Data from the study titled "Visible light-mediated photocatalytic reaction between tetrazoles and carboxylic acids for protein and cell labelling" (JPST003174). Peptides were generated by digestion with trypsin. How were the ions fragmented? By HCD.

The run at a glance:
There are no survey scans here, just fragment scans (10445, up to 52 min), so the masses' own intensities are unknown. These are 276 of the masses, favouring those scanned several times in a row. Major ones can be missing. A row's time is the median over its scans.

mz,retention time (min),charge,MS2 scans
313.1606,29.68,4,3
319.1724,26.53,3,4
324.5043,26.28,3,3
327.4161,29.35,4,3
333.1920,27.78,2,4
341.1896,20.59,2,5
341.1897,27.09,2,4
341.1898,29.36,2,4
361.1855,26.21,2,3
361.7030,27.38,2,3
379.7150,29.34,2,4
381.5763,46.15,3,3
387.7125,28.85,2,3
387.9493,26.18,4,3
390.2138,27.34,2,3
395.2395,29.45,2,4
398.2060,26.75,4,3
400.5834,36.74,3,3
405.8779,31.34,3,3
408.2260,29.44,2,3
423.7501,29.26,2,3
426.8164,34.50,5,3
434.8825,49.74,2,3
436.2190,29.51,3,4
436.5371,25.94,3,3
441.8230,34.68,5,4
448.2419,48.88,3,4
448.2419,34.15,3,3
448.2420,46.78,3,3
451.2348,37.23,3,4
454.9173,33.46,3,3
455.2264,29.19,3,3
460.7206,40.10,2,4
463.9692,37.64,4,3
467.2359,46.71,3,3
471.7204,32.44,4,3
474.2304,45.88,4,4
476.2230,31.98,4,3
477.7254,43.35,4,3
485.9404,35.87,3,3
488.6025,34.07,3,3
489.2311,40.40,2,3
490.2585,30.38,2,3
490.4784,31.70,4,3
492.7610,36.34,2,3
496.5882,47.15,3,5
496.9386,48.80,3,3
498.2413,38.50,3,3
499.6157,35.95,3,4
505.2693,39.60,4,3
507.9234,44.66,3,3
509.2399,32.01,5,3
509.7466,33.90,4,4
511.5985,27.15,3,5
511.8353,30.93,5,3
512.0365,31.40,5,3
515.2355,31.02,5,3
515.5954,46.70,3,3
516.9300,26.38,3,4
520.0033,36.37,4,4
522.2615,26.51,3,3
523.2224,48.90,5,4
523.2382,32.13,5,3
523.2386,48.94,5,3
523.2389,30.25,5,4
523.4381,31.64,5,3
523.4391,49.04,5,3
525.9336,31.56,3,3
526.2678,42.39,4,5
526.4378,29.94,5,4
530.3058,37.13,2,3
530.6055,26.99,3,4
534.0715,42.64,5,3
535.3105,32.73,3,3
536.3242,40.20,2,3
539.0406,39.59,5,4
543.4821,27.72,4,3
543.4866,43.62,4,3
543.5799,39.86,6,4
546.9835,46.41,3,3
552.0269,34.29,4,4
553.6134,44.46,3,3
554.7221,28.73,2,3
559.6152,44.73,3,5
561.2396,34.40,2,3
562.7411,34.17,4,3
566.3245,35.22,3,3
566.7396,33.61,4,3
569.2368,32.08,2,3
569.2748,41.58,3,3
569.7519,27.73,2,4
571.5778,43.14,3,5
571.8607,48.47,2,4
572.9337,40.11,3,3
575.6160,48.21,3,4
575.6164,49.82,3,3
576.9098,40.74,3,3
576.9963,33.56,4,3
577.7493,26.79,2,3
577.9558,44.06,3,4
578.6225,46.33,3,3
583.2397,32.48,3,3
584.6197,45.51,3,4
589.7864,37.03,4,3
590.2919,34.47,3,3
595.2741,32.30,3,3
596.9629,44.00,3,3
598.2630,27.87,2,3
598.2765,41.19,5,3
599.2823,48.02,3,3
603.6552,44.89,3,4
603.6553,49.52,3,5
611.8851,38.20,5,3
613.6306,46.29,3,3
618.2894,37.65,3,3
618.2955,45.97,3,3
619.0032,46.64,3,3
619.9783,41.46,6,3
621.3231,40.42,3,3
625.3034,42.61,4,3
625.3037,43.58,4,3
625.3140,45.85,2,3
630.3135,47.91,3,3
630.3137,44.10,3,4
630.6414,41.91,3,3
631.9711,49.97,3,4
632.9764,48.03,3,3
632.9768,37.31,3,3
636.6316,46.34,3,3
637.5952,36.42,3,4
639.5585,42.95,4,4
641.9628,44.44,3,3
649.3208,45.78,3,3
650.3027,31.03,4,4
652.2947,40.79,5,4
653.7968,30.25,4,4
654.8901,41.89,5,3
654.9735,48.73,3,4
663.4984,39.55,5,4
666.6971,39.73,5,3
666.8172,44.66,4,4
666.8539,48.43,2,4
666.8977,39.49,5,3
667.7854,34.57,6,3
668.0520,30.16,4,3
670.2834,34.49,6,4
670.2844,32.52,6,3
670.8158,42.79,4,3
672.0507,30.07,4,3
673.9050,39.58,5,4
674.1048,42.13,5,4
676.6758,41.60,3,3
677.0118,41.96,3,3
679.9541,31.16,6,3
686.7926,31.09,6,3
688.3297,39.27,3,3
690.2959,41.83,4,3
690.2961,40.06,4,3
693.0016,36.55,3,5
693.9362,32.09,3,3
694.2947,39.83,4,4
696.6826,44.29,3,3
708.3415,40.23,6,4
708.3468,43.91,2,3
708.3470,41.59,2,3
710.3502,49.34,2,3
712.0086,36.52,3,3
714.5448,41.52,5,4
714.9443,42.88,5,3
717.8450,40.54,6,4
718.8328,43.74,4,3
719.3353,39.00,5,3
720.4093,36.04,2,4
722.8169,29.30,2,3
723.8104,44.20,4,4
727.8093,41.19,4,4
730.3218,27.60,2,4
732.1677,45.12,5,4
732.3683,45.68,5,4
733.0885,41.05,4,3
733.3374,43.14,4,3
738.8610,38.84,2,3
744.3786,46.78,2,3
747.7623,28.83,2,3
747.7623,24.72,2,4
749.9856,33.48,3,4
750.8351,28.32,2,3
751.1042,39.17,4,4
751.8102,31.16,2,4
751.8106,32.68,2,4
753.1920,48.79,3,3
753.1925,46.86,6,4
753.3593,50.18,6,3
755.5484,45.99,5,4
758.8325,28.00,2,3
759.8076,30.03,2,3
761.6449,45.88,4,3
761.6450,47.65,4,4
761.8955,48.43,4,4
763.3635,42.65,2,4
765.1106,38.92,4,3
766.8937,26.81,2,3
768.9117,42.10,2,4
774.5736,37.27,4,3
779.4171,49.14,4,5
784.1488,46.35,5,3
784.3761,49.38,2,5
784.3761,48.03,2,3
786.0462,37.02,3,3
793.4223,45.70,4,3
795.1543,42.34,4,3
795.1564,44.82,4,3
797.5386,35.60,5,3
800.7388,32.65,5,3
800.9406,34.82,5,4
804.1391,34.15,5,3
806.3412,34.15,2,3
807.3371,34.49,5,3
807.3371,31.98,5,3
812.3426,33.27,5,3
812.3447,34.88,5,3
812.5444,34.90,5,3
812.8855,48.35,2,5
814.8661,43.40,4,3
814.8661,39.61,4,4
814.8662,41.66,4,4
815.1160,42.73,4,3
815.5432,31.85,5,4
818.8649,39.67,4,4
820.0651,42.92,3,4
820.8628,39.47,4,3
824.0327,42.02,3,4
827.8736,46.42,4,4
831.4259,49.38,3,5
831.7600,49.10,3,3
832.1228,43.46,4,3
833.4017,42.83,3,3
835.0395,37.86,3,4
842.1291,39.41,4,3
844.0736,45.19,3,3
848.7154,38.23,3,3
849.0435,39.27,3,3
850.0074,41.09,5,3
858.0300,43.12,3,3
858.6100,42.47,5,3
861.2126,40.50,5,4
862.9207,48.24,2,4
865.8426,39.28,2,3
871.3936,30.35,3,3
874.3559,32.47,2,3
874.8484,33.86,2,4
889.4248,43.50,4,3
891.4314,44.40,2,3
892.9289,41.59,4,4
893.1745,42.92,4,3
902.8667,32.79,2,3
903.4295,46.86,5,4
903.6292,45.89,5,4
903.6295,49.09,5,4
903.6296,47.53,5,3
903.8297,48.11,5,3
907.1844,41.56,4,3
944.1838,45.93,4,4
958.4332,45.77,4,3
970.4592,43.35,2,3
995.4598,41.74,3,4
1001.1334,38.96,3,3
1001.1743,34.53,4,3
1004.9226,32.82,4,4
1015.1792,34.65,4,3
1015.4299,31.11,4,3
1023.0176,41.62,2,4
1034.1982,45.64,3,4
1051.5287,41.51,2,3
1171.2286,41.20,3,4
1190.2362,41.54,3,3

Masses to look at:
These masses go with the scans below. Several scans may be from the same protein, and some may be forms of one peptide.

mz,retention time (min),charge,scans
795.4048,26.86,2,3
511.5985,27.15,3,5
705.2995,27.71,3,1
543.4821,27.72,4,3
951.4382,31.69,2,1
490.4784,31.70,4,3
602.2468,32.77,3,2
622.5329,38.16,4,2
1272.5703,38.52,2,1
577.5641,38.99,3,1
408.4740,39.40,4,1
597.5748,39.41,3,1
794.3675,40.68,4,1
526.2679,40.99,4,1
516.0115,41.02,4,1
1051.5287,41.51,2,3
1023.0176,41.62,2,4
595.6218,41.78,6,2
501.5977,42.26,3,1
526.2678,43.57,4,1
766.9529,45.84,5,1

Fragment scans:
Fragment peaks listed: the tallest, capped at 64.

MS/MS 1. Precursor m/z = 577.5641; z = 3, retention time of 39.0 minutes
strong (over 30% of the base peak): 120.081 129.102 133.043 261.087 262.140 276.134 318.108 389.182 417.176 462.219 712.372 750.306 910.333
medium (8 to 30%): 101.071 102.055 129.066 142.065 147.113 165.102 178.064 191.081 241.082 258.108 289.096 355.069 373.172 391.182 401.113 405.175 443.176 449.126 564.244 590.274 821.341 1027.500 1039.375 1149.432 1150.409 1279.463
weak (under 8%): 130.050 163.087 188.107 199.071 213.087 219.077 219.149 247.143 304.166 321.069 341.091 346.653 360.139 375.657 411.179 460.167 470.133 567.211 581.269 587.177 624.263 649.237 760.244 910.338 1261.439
Possible sequences: {"YN[Ammonia-loss]GVFQEC[Carbamidomethyl]C[Carbamidomethyl]QAEDK": "leaning, 75%"}
Peak labels: 101.07 is immonium Q, 102.06 is immonium E, 120.08 is immonium F, 129.10 is y1-H2O, 133.04 is immonium C(cam), 147.11 is y1, 219.15 is int(VF-CO), 247.14 is int(VF), 258.11 is int(QE), 261.09 is b2, 262.14 is y2, 276.13 is int(FQ), 289.10 is int(C[Carbamidomethyl]Q), 304.17 is int(GVF), 318.11 is b3, 321.07 is int(C[Carbamidomethyl]C[Carbamidomethyl]), 373.17 is y3-H2O, 375.66 is y6++, 389.18 is a4, 391.18 is y3, 405.18 is int(FQE), 417.18 is b4, 449.13 is int(C[Carbamidomethyl]C[Carbamidomethyl]Q), 462.22 is y4, 564.24 is b5, 590.27 is y5, 649.24 is y10-NH3++, 750.31 is y6, 821.34 is b7, 910.34 is y7, 1039.38 is y8, 1149.43 is y9-H2O, 1150.41 is y9-NH3

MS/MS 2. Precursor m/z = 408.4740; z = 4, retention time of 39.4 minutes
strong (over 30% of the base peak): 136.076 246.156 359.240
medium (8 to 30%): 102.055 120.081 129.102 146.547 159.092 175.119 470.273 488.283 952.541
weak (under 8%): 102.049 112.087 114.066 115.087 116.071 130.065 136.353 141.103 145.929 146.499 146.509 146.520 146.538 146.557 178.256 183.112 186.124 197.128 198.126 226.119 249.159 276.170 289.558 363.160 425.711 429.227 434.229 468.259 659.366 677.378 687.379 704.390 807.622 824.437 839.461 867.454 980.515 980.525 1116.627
Possible sequences: {"KFWGK[Carbamidomethyl]YLYEIAR": "tentative, 50%", "[Carbamidomethyl]-KFWGKYLYEIAR": "doubtful, 20%"}
Peak labels, taking the likeliest candidate: 102.06 is immonium E, 112.09 is immonium R-NH3, 120.08 is immonium F, 136.08 is immonium Y, 159.09 is immonium W, 175.12 is y1, 246.16 is y2, 276.17 is b2, 359.24 is y3, 429.23 is int(WGK[Carbamidomethyl]), 434.23 is b6++, 470.27 is y4-H2O, 488.28 is y4, 704.39 is b5, 839.46 is a6, 867.45 is b6

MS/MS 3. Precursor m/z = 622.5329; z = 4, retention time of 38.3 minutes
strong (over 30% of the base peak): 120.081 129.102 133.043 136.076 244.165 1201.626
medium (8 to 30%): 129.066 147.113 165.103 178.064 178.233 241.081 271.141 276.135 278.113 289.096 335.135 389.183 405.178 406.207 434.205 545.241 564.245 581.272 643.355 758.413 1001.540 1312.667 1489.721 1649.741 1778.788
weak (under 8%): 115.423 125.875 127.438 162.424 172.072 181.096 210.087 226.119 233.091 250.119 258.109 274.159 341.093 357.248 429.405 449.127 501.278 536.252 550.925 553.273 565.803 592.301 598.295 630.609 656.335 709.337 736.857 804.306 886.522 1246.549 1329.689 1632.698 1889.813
Possible sequences: {"YNGVFQEC[Carbamidomethyl]C[Carbamidomethyl]QAEDKGAC[Carbamidomethyl]LLPK": "confident, 99%"}
Peak labels: 120.08 is immonium F, 129.07 is int(GA), 129.10 is y1-H2O, 133.04 is immonium C(cam), 136.08 is immonium Y, 147.11 is y1, 172.07 is int(NG), 244.17 is y2, 250.12 is a2, 258.11 is int(QE), 271.14 is int(NGV), 276.14 is int(FQ), 278.11 is b2, 289.10 is int(C[Carbamidomethyl]Q), 335.14 is b3, 357.25 is y3, 405.18 is int(FQE), 406.21 is a4, 434.21 is b4, 449.13 is int(C[Carbamidomethyl]C[Carbamidomethyl]Q), 501.28 is y9++, 564.25 is b5-NH3, 565.80 is y10++, 581.27 is b5, 592.30 is y11-H2O++, 656.34 is y12-H2O++, 709.34 is b6, 736.86 is y13-NH3++, 758.41 is y7, 886.52 is y8, 1001.54 is y9, 1201.63 is y11, 1312.67 is y12-NH3, 1329.69 is y12, 1489.72 is y13, 1632.70 is y14-NH3, 1649.74 is y14, 1778.79 is y15, 1889.81 is y16-NH3

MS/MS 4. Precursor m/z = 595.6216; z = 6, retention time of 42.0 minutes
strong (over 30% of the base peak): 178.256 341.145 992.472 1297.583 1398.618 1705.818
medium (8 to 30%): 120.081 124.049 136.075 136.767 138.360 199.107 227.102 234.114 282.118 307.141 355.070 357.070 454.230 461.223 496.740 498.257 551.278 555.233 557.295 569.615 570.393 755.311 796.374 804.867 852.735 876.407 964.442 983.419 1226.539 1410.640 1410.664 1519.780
Possible sequences: {"SH[Carbamidomethyl]C[Carbamidomethyl]IAEVEKDAIPENLPPLTADFAEDKDVC[Carbamidomethyl]K": "doubtful, 25%", "[Carbamidomethyl]-SHC[Carbamidomethyl]IAEVEKDAIPENLPPLTADFAEDKDVC[Carbamidomethyl]K": "doubtful, 10%"}
Peak labels, taking the likeliest candidate: 120.08 is immonium F, 199.11 is int(PE-CO), 227.10 is int(PE), 282.12 is b2, 307.14 is y2, 341.15 is int(PEN), 454.23 is int(IPEN), 498.26 is int(PLTAD), 551.28 is int(PENLP), 555.23 is b4, 755.31 is b6, 796.37 is y14-NH3++, 804.87 is y14++, 964.44 is y8, 983.42 is b8, 1226.54 is b10, 1297.58 is b11, 1398.62 is y12, 1410.66 is b12, 1705.82 is y15

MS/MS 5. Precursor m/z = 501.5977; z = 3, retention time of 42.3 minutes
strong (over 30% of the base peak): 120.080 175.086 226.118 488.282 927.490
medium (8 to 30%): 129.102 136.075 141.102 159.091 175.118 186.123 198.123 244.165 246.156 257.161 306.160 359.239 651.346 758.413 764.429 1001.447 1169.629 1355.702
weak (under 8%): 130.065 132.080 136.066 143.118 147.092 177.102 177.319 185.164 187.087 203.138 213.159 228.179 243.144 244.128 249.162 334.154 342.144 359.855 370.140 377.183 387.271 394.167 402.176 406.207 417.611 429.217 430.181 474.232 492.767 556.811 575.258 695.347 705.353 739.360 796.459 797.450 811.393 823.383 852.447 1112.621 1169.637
Possible sequences: {"FWGK[Carbamidomethyl]YLYEIAR": "leaning, 70%"}
Peak labels: 120.08 is immonium F, 136.08 is immonium Y, 159.09 is immonium W, 175.12 is y1, 243.14 is int(GK[Carbamidomethyl]), 246.16 is y2, 306.16 is a2, 334.15 is b2, 359.24 is y3, 406.21 is int(GK[Carbamidomethyl]Y), 488.28 is y4, 556.81 is y8++, 651.35 is y5, 739.36 is b5, 764.43 is y6, 852.45 is b6, 927.49 is y7, 1112.62 is y8, 1169.63 is y9, 1355.70 is y10

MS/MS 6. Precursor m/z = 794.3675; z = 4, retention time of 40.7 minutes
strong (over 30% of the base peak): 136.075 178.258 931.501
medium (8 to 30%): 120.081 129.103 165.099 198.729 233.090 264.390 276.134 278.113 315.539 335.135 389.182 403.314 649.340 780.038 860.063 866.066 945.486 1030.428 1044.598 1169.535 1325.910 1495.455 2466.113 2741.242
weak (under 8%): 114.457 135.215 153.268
Possible sequences: {"YNGVFQEC[Carbamidomethyl]C[Carbamidomethyl]QAEDKGAC[Carbamidomethyl]LLPK[Carbamidomethyl]IETMR": "doubtful, 35%"}
Peak labels: 120.08 is immonium F, 136.08 is immonium Y, 276.13 is int(FQ), 278.11 is b2, 335.14 is b3, 649.34 is y5, 931.50 is y7, 1044.60 is y8, 2466.11 is y20, 2741.24 is y22

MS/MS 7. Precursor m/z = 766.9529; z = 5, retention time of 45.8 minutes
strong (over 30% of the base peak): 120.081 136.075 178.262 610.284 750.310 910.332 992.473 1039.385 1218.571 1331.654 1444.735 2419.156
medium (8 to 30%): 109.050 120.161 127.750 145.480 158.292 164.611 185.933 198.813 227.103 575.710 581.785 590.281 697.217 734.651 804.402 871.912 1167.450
Possible sequences: {"RH[Carbamidomethyl]PYFYAPELLYYANKYNGVFQEC[Carbamidomethyl]C[Carbamidomethyl]QAEDK": "doubtful, 20%", "[Carbamidomethyl]-RHPYFYAPELLYYANKYNGVFQEC[Carbamidomethyl]C[Carbamidomethyl]QAEDK": "doubtful, 15%"}
Peak labels, taking the likeliest candidate: 120.08 is immonium F, 136.08 is immonium Y, 227.10 is int(PE), 575.71 is y9-NH3++, 590.28 is y5, 750.31 is y6, 804.40 is b12++, 910.33 is y7, 992.47 is b7, 1039.39 is y8, 1167.45 is y9, 1218.57 is b9, 1331.65 is b10, 1444.74 is b11

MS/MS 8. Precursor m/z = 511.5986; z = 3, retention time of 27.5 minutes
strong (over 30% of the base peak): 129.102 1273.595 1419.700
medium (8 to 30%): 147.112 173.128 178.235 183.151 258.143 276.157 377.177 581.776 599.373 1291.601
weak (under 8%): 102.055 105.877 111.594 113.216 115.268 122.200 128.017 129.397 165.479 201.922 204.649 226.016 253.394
Possible sequences: {"LKEC[Carbamidomethyl]C[Carbamidomethyl]DKPILEK": "tentative, 50%", "LKEC[Carbamidomethyl]C[Carbamidomethyl]DKPLLEK": "tentative, 50%"}
Peak labels, taking the likeliest candidate: 102.06 is immonium E, 129.10 is y1-H2O, 147.11 is y1, 258.14 is y2-H2O, 276.16 is y2, 581.78 is y9++, 599.37 is y5, 1273.60 is y10-H2O, 1291.60 is y10, 1419.70 is y11

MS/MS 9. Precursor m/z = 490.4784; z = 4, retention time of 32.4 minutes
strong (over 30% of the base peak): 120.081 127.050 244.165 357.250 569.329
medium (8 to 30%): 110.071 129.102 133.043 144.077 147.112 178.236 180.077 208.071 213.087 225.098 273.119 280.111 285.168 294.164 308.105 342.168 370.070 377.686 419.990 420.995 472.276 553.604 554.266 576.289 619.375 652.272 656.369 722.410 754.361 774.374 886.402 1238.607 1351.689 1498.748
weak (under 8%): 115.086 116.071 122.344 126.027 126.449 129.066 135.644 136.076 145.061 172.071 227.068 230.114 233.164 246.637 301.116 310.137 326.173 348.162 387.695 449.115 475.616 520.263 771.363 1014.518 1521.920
Possible sequences: {"[Carbamidomethyl]-NEC[Carbamidomethyl]FLSHKDDSPDLPK": "leaning, 80%", "NE[Carbamidomethyl]C[Carbamidomethyl]FLSHKDDSPDLPK": "doubtful, 5%"}
Peak labels, taking the likeliest candidate: 110.07 is immonium H, 120.08 is immonium F, 129.10 is y1-H2O, 133.04 is immonium C(cam), 144.08 is a1, 147.11 is y1, 172.07 is b1, 213.09 is int(PD), 225.10 is int(SH), 244.17 is y2, 273.12 is a2, 280.11 is int(C[Carbamidomethyl]F-CO), 285.17 is y5++, 301.12 is b2, 308.11 is int(C[Carbamidomethyl]F), 326.17 is int(PDL), 357.25 is y3, 377.69 is y7-NH3++, 472.28 is y4, 553.60 is y14+++, 569.33 is y5, 576.29 is y10++, 652.27 is b10++, 656.37 is y6, 754.36 is y7-NH3, 886.40 is y8, 1014.52 is y9, 1238.61 is y11, 1351.69 is y12, 1498.75 is y13

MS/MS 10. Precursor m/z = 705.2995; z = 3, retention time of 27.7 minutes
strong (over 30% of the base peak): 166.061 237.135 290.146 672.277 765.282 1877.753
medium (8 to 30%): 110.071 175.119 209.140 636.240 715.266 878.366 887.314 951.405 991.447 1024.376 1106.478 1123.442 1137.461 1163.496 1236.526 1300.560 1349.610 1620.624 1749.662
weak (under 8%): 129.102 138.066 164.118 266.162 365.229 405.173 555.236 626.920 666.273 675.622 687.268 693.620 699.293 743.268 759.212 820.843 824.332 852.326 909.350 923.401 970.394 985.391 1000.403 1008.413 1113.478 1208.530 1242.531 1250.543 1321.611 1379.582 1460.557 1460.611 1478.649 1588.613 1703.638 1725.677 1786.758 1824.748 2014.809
Possible sequences: {"VHKEC[Carbamidomethyl]C[Carbamidomethyl]HGDLLEC[Carbamidomethyl]ADDR": "confident, 99%"}
Peak labels: 110.07 is immonium H, 175.12 is y1, 209.14 is a2, 237.14 is b2, 266.16 is int(HK), 290.15 is y2, 365.23 is b3, 405.17 is y3, 555.24 is int(HKEC[Carbamidomethyl]), 636.24 is y5, 672.28 is y16+++, 699.29 is parent-H2O+++, 765.28 is y6, 878.37 is y7, 970.39 is b16++, 991.45 is y8, 1008.41 is b8, 1106.48 is y9, 1123.44 is b9, 1163.50 is y10, 1208.53 is a10, 1236.53 is b10, 1300.56 is y11, 1321.61 is a11, 1349.61 is b11, 1478.65 is b12, 1620.62 is y13, 1749.66 is y14, 1824.75 is b15, 1877.75 is y15, 2014.81 is y16

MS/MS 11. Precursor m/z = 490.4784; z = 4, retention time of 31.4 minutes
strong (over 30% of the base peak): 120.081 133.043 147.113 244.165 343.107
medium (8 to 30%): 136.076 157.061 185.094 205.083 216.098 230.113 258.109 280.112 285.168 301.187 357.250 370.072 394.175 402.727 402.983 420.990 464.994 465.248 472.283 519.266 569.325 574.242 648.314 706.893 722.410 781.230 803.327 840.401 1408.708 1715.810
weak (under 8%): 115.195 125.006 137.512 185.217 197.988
Possible sequences: {"NEC[Carbamidomethyl]FLSH[Carbamidomethyl]KDDSPDLPK": "doubtful, 25%", "NEC[Carbamidomethyl]FLSHK[Carbamidomethyl]DDSPDLPK": "doubtful, 20%", "NEC[Carbamidomethyl]FLSHKDD[Carbamidomethyl]SPDLPK": "doubtful, 10%", "NEC[Carbamidomethyl]FLSHKD[Carbamidomethyl]DSPDLPK": "doubtful, 10%"}
Peak labels, taking the likeliest candidate: 120.08 is immonium F, 133.04 is immonium C(cam), 147.11 is y1, 185.09 is int(SP), 216.10 is a2, 244.17 is y2, 285.17 is y5++, 357.25 is y3, 472.28 is y4, 519.27 is y13+++, 569.33 is y5, 648.31 is y11++, 1408.71 is y12, 1715.81 is y14

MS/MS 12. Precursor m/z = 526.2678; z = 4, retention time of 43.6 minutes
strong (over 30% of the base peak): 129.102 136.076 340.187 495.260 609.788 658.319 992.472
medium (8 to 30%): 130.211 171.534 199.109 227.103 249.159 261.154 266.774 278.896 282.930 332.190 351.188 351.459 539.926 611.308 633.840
Possible sequences: {"[Carbamidomethyl]-RHPYFYAPELLYYANK": "tentative, 55%", "RH[Carbamidomethyl]PYFYAPELLYYANK": "doubtful, 15%"}
Peak labels, taking the likeliest candidate: 129.10 is y1-H2O, 136.08 is immonium Y, 199.11 is int(PE-CO), 227.10 is int(PE), 261.15 is y2, 332.19 is y3, 340.19 is int(PEL), 351.19 is b2, 495.26 is y4, 609.79 is b9++, 611.31 is b4, 658.32 is y5, 992.47 is b7

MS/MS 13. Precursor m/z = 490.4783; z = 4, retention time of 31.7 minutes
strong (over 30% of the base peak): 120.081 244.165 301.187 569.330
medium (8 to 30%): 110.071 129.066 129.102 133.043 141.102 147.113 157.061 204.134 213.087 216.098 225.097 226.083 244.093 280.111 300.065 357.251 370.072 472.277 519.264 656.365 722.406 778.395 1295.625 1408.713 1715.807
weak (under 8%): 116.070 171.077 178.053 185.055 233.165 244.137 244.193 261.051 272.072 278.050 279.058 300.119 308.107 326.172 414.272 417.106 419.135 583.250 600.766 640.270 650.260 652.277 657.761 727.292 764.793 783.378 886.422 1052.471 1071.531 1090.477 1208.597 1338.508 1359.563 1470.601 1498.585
Possible sequences: {"NEC[Carbamidomethyl]FLSHK[Carbamidomethyl]DDSPDLPK": "leaning, 65%", "NEC[Carbamidomethyl]FLSH[Carbamidomethyl]KDDSPDLPK": "doubtful, 20%"}
Peak labels, taking the likeliest candidate: 110.07 is immonium H, 120.08 is immonium F, 129.10 is y1-H2O, 133.04 is immonium C(cam), 147.11 is y1, 213.09 is int(PD), 216.10 is a2, 225.10 is int(SH), 226.08 is b2-H2O, 244.09 is b2, 244.17 is y2, 280.11 is int(C[Carbamidomethyl]F-CO), 300.12 is int(DSP), 308.11 is int(C[Carbamidomethyl]F), 326.17 is int(PDL), 357.25 is y3, 472.28 is y4, 519.26 is y13+++, 569.33 is y5, 652.28 is b10++, 656.37 is y6, 778.40 is y13++, 886.42 is y8, 1071.53 is y9, 1208.60 is y10, 1295.63 is y11, 1408.71 is y12, 1470.60 is b12-NH3, 1715.81 is y14

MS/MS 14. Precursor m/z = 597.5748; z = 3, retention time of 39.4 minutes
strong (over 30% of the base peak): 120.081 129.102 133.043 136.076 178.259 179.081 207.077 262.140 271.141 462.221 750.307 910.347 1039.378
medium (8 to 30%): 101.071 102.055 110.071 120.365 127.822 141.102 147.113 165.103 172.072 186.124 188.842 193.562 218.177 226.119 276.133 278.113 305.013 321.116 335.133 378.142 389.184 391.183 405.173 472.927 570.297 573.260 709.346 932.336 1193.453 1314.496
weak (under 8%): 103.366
Possible sequences: {"[Carbamyl]-YNGVFQEC[Carbamidomethyl]C[Carbamidomethyl]QAEDK": "leaning, 80%"}
Peak labels: 101.07 is immonium Q, 102.06 is immonium E, 120.08 is immonium F, 129.10 is y1-H2O, 133.04 is immonium C(cam), 136.08 is immonium Y, 147.11 is y1, 172.07 is int(NG), 179.08 is a1, 207.08 is b1, 262.14 is y2, 271.14 is int(NGV), 276.13 is int(FQ), 321.12 is b2, 378.14 is b3, 391.18 is y3, 462.22 is y4, 573.26 is y5-NH3, 750.31 is y6, 910.35 is y7, 1039.38 is y8, 1314.50 is y10

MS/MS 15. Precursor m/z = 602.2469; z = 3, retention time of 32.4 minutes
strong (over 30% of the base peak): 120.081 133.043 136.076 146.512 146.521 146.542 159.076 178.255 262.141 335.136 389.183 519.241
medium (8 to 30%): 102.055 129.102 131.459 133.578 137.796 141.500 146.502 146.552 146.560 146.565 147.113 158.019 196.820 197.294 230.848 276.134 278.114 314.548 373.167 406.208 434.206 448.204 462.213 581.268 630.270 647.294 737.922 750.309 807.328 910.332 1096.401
Relative to scan 3, this peptide measures about 682.38 Da lighter. Shared peaks include scan 3's b2, b3, b4, b5 and y1. Shifted by that mass: scan 3's y11 to 519.24 (y4 here), y12 to 647.29 (y5 here), y13 to 807.33 (y6 here), y15 to 1096.40 (y8 here).
Possible sequences: {"YNGVFQEC[Carbamidomethyl]C[Carbamidomethyl]QAE[Carbamidomethyl]DK": "leaning, 70%"}
Peak labels: 102.06 is immonium E, 120.08 is immonium F, 129.10 is y1-H2O, 133.04 is immonium C(cam), 136.08 is immonium Y, 147.11 is y1, 262.14 is y2, 278.11 is b2, 335.14 is b3, 406.21 is a4, 434.21 is b4, 448.20 is y3, 519.24 is y4, 581.27 is b5, 630.27 is y5-NH3, 647.29 is y5, 807.33 is y6, 1096.40 is y8

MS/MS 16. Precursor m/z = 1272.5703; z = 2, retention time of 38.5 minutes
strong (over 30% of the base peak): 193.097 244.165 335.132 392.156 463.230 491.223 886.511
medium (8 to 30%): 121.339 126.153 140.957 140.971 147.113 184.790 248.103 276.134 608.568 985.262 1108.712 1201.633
Possible sequences: {"[Carbamidomethyl]-YNGVFQEC[Carbamidomethyl]C[Carbamidomethyl]QAEDKGAC[Carbamidomethyl]LLPK": "tentative, 40%"}
Peak labels: 147.11 is y1, 193.10 is a1, 244.17 is y2, 276.13 is int(FQ), 335.13 is b2, 392.16 is b3, 463.23 is a4, 491.22 is b4, 886.51 is y8, 1201.63 is y11

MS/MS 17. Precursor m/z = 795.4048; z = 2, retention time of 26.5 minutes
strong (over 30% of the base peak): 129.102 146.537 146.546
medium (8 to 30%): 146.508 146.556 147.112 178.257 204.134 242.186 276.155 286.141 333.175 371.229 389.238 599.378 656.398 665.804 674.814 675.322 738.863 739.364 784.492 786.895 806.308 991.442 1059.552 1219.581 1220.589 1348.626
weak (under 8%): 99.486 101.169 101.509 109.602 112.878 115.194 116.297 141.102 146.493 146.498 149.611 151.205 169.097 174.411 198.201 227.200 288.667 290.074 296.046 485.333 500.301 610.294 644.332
Possible sequences: {"LKEC[Carbamidomethyl]C[Carbamidomethyl]DK[Carbamidomethyl]PLLEK": "tentative, 45%", "LKEC[Carbamidomethyl]C[Carbamidomethyl]DK[Carbamidomethyl]PILEK": "tentative, 45%"}
Peak labels, taking the likeliest candidate: 129.10 is y1-H2O, 147.11 is y1, 242.19 is b2, 276.16 is y2, 371.23 is b3, 389.24 is y3, 599.38 is y5, 610.29 is y9++, 665.80 is y10-H2O++, 674.81 is y10++, 738.86 is y11++, 739.36 is y11++ iso1, 784.49 is y6, 786.90 is parent-NH3++, 991.44 is b7, 1059.55 is y8, 1219.58 is y9, 1348.63 is y10

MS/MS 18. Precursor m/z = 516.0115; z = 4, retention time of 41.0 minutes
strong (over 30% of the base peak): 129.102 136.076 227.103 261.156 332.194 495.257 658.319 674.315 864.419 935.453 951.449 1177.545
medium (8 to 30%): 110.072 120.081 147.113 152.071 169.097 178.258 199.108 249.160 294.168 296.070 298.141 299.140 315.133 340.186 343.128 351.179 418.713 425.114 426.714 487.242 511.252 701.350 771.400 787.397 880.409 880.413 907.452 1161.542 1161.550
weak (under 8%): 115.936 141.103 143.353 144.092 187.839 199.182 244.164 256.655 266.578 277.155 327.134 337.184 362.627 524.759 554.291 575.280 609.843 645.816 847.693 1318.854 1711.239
Possible sequences: {"RHPYFYAP[Oxidation]ELLYYANK": "leaning, 70%"}
Peak labels: 110.07 is immonium H, 120.08 is immonium F, 129.10 is y1-H2O, 136.08 is immonium Y, 147.11 is y1, 249.16 is int(LY-CO), 261.16 is y2, 277.16 is int(LY), 294.17 is b2, 299.14 is int(YY-CO), 327.13 is int(YY), 332.19 is y3, 351.18 is b5++, 495.26 is y4, 511.25 is int(LYYA), 524.76 is b8++, 554.29 is b4, 645.82 is b10++, 658.32 is y5, 701.35 is b5, 771.40 is y6, 864.42 is b6, 907.45 is a7, 935.45 is b7, 1177.55 is b9

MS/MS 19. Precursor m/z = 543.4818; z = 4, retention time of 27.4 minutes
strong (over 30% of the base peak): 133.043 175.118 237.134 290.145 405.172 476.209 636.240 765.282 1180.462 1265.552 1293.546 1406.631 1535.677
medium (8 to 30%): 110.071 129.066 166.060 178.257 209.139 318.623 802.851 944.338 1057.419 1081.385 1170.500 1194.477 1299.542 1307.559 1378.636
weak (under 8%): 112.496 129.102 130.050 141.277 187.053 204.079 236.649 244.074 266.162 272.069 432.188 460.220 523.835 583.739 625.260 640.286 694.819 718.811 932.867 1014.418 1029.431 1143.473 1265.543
Possible sequences: {"VHKEC[Carbamidomethyl]C[Carbamidomethyl]H[Carbamidomethyl]GDLLEC[Carbamidomethyl]ADDR": "doubtful, 30%", "VHK[Carbamidomethyl]EC[Carbamidomethyl]C[Carbamidomethyl]HGDLLEC[Carbamidomethyl]ADDR": "doubtful, 20%", "VHKE[Carbamidomethyl]C[Carbamidomethyl]C[Carbamidomethyl]HGDLLEC[Carbamidomethyl]ADDR": "doubtful, 15%", "VHKEC[Carbamidomethyl]C[Carbamidomethyl]HGD[Carbamidomethyl]LLEC[Carbamidomethyl]ADDR": "doubtful, 10%"}
Peak labels, taking the likeliest candidate: 110.07 is immonium H, 133.04 is immonium C(cam), 175.12 is y1, 209.14 is a2, 237.13 is b2, 266.16 is int(HK), 290.15 is y2, 318.62 is y5++, 405.17 is y3, 476.21 is y4, 636.24 is y5, 694.82 is b11-H2O++, 765.28 is y6, 932.87 is b15-NH3++, 1180.46 is b9, 1265.55 is a10, 1293.55 is b10, 1378.64 is a11, 1406.63 is b11, 1535.68 is b12

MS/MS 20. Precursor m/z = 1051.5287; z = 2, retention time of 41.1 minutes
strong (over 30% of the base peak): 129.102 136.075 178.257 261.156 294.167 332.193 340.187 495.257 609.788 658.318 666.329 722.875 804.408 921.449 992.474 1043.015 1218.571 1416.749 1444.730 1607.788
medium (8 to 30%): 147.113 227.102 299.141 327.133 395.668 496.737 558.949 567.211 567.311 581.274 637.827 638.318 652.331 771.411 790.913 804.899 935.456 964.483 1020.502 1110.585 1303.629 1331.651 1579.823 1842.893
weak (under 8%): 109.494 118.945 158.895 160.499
Possible sequences: no reliable match

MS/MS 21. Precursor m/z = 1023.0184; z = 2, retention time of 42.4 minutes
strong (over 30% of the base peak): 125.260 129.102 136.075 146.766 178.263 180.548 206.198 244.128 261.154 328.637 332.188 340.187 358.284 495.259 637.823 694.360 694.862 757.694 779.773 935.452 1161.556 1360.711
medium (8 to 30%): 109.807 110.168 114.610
Possible sequences: {"RHPYFYAPELLYYANK": "fairly confident, 90%"}
Peak labels: 129.10 is y1-H2O, 136.08 is immonium Y, 244.13 is y2-NH3, 261.15 is y2, 332.19 is y3, 340.19 is int(PEL), 495.26 is y4, 637.82 is b10++, 694.36 is b11++, 694.86 is b11++ iso1, 935.45 is b7, 1161.56 is b9

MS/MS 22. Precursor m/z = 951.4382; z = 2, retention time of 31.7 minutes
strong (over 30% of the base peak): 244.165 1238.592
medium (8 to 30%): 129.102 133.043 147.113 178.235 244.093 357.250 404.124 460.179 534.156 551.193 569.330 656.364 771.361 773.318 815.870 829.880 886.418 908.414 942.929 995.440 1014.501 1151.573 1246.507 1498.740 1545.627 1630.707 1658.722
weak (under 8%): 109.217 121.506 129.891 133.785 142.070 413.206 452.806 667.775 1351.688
Possible sequences: {"NEC[Carbamidomethyl]FLSHKDDSPDLPK": "confident, 99%"}
Peak labels: 129.10 is y1-H2O, 133.04 is immonium C(cam), 147.11 is y1, 244.09 is b2, 244.17 is y2, 357.25 is y3, 404.12 is b3, 413.21 is int(SPDL), 551.19 is b4, 569.33 is y5, 656.36 is y6, 773.32 is b13++, 886.42 is y8, 942.93 is parent-NH3++, 1014.50 is y9, 1151.57 is y10, 1238.59 is y11, 1246.51 is b10, 1351.69 is y12, 1498.74 is y13, 1545.63 is b13, 1630.71 is a14, 1658.72 is b14

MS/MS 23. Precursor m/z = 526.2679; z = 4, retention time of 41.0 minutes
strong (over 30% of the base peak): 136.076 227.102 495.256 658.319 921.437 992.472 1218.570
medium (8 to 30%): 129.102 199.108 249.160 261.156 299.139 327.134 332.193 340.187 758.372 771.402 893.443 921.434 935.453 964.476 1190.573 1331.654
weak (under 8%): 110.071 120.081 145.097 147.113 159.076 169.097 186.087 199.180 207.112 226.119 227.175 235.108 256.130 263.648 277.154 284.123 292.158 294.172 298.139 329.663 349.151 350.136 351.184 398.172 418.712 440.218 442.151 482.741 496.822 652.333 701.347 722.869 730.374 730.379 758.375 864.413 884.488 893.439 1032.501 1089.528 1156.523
Possible sequences: {"[Carbamidomethyl]-RHPYFYAPELLYYANK": "tentative, 40%", "RH[Carbamidomethyl]PYFYAPELLYYANK": "doubtful, 30%"}
Peak labels, taking the likeliest candidate: 110.07 is immonium H, 120.08 is immonium F, 129.10 is y1-H2O, 136.08 is immonium Y, 147.11 is y1, 169.10 is int(AP), 186.09 is int(AN), 199.11 is int(PE-CO), 199.18 is int(LL-CO), 207.11 is int(YA-CO), 227.10 is int(PE), 227.18 is int(LL), 235.11 is int(YA), 249.16 is int(LY-CO), 261.16 is y2, 277.15 is int(LY), 298.14 is int(APE), 299.14 is int(YY-CO), 327.13 is int(YY), 329.66 is y5++, 332.19 is y3, 340.19 is int(PEL), 349.15 is int(YAN), 398.17 is int(YYA), 440.22 is int(LYY), 495.26 is y4, 658.32 is y5, 722.87 is b11++, 730.38 is a5, 758.37 is b5, 771.40 is y6, 884.49 is y7, 893.44 is a6, 921.44 is b6, 964.48 is a7, 992.47 is b7, 1089.53 is b8, 1190.57 is a9, 1218.57 is b9, 1331.65 is b10

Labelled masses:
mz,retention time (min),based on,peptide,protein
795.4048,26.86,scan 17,LKEC[Carbamidomethyl]C[Carbamidomethyl]DK[Carbamidomethyl]PLLEK (I or L uncertain),ALB
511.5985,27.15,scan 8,LKEC[Carbamidomethyl]C[Carbamidomethyl]DKPILEK (I or L uncertain),ALB
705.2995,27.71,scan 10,VHKEC[Carbamidomethyl]C[Carbamidomethyl]HGDLLEC[Carbamidomethyl]ADDR,ALB
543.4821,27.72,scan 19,VHKEC[Carbamidomethyl]C[Carbamidomethyl]H[Carbamidomethyl]GDLLEC[Carbamidomethyl]ADDR (only a guess),"ALB, if the peptide is right"
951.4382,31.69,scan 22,NEC[Carbamidomethyl]FLSHKDDSPDLPK,ALB
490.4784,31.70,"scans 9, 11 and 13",[Carbamidomethyl]-NEC[Carbamidomethyl]FLSHKDDSPDLPK (site uncertain),ALB
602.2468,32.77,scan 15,YNGVFQEC[Carbamidomethyl]C[Carbamidomethyl]QAE[Carbamidomethyl]DK (uncertain),"ALB, if the peptide is right"
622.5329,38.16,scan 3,YNGVFQEC[Carbamidomethyl]C[Carbamidomethyl]QAEDKGAC[Carbamidomethyl]LLPK,ALB
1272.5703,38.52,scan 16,[Carbamidomethyl]-YNGVFQEC[Carbamidomethyl]C[Carbamidomethyl]QAEDKGAC[Carbamidomethyl]LLPK (only a guess),"ALB, if the peptide is right"
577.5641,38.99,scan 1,YN[Ammonia-loss]GVFQEC[Carbamidomethyl]C[Carbamidomethyl]QAEDK (uncertain),"ALB, if the peptide is right"
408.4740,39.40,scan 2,KFWGK[Carbamidomethyl]YLYEIAR (uncertain),"ALB, if the peptide is right"
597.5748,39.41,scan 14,[Carbamyl]-YNGVFQEC[Carbamidomethyl]C[Carbamidomethyl]QAEDK (uncertain),"ALB, if the peptide is right"
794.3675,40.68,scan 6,YNGVFQEC[Carbamidomethyl]C[Carbamidomethyl]QAEDKGAC[Carbamidomethyl]LLPK[Carbamidomethyl]IETMR (only a guess),"ALB, if the peptide is right"
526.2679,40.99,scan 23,[Carbamidomethyl]-RHPYFYAPELLYYANK (only a guess),"ALB, if the peptide is right"
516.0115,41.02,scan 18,RHPYFYAP[Oxidation]ELLYYANK (uncertain),"ALB, if the peptide is right"
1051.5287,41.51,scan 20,unknown,-
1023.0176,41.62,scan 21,RHPYFYAPELLYYANK,ALB
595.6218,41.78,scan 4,SH[Carbamidomethyl]C[Carbamidomethyl]IAEVEKDAIPENLPPLTADFAEDKDVC[Carbamidomethyl]K (only a guess),"ALB, if the peptide is right"
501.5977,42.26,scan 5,FWGK[Carbamidomethyl]YLYEIAR (uncertain),"ALB, if the peptide is right"
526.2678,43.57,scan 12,[Carbamidomethyl]-RHPYFYAPELLYYANK (uncertain),"ALB, if the peptide is right"
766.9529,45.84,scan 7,RH[Carbamidomethyl]PYFYAPELLYYANKYNGVFQEC[Carbamidomethyl]C[Carbamidomethyl]QAEDK (only a guess),"ALB, if the peptide is right"

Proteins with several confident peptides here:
- Scans 3, 8, 9, 10, 13, 17, 21 and 22: 6 peptides of Albumin (ALB, P02769). These scans cover residues 123-138, 168-204, 264-280 and 298-309 of its 607 residues. Scans 1, 2, 4, 5, 6, 7, 11, 12, 14, 15, 16, 18, 19 and 23 may belong here too.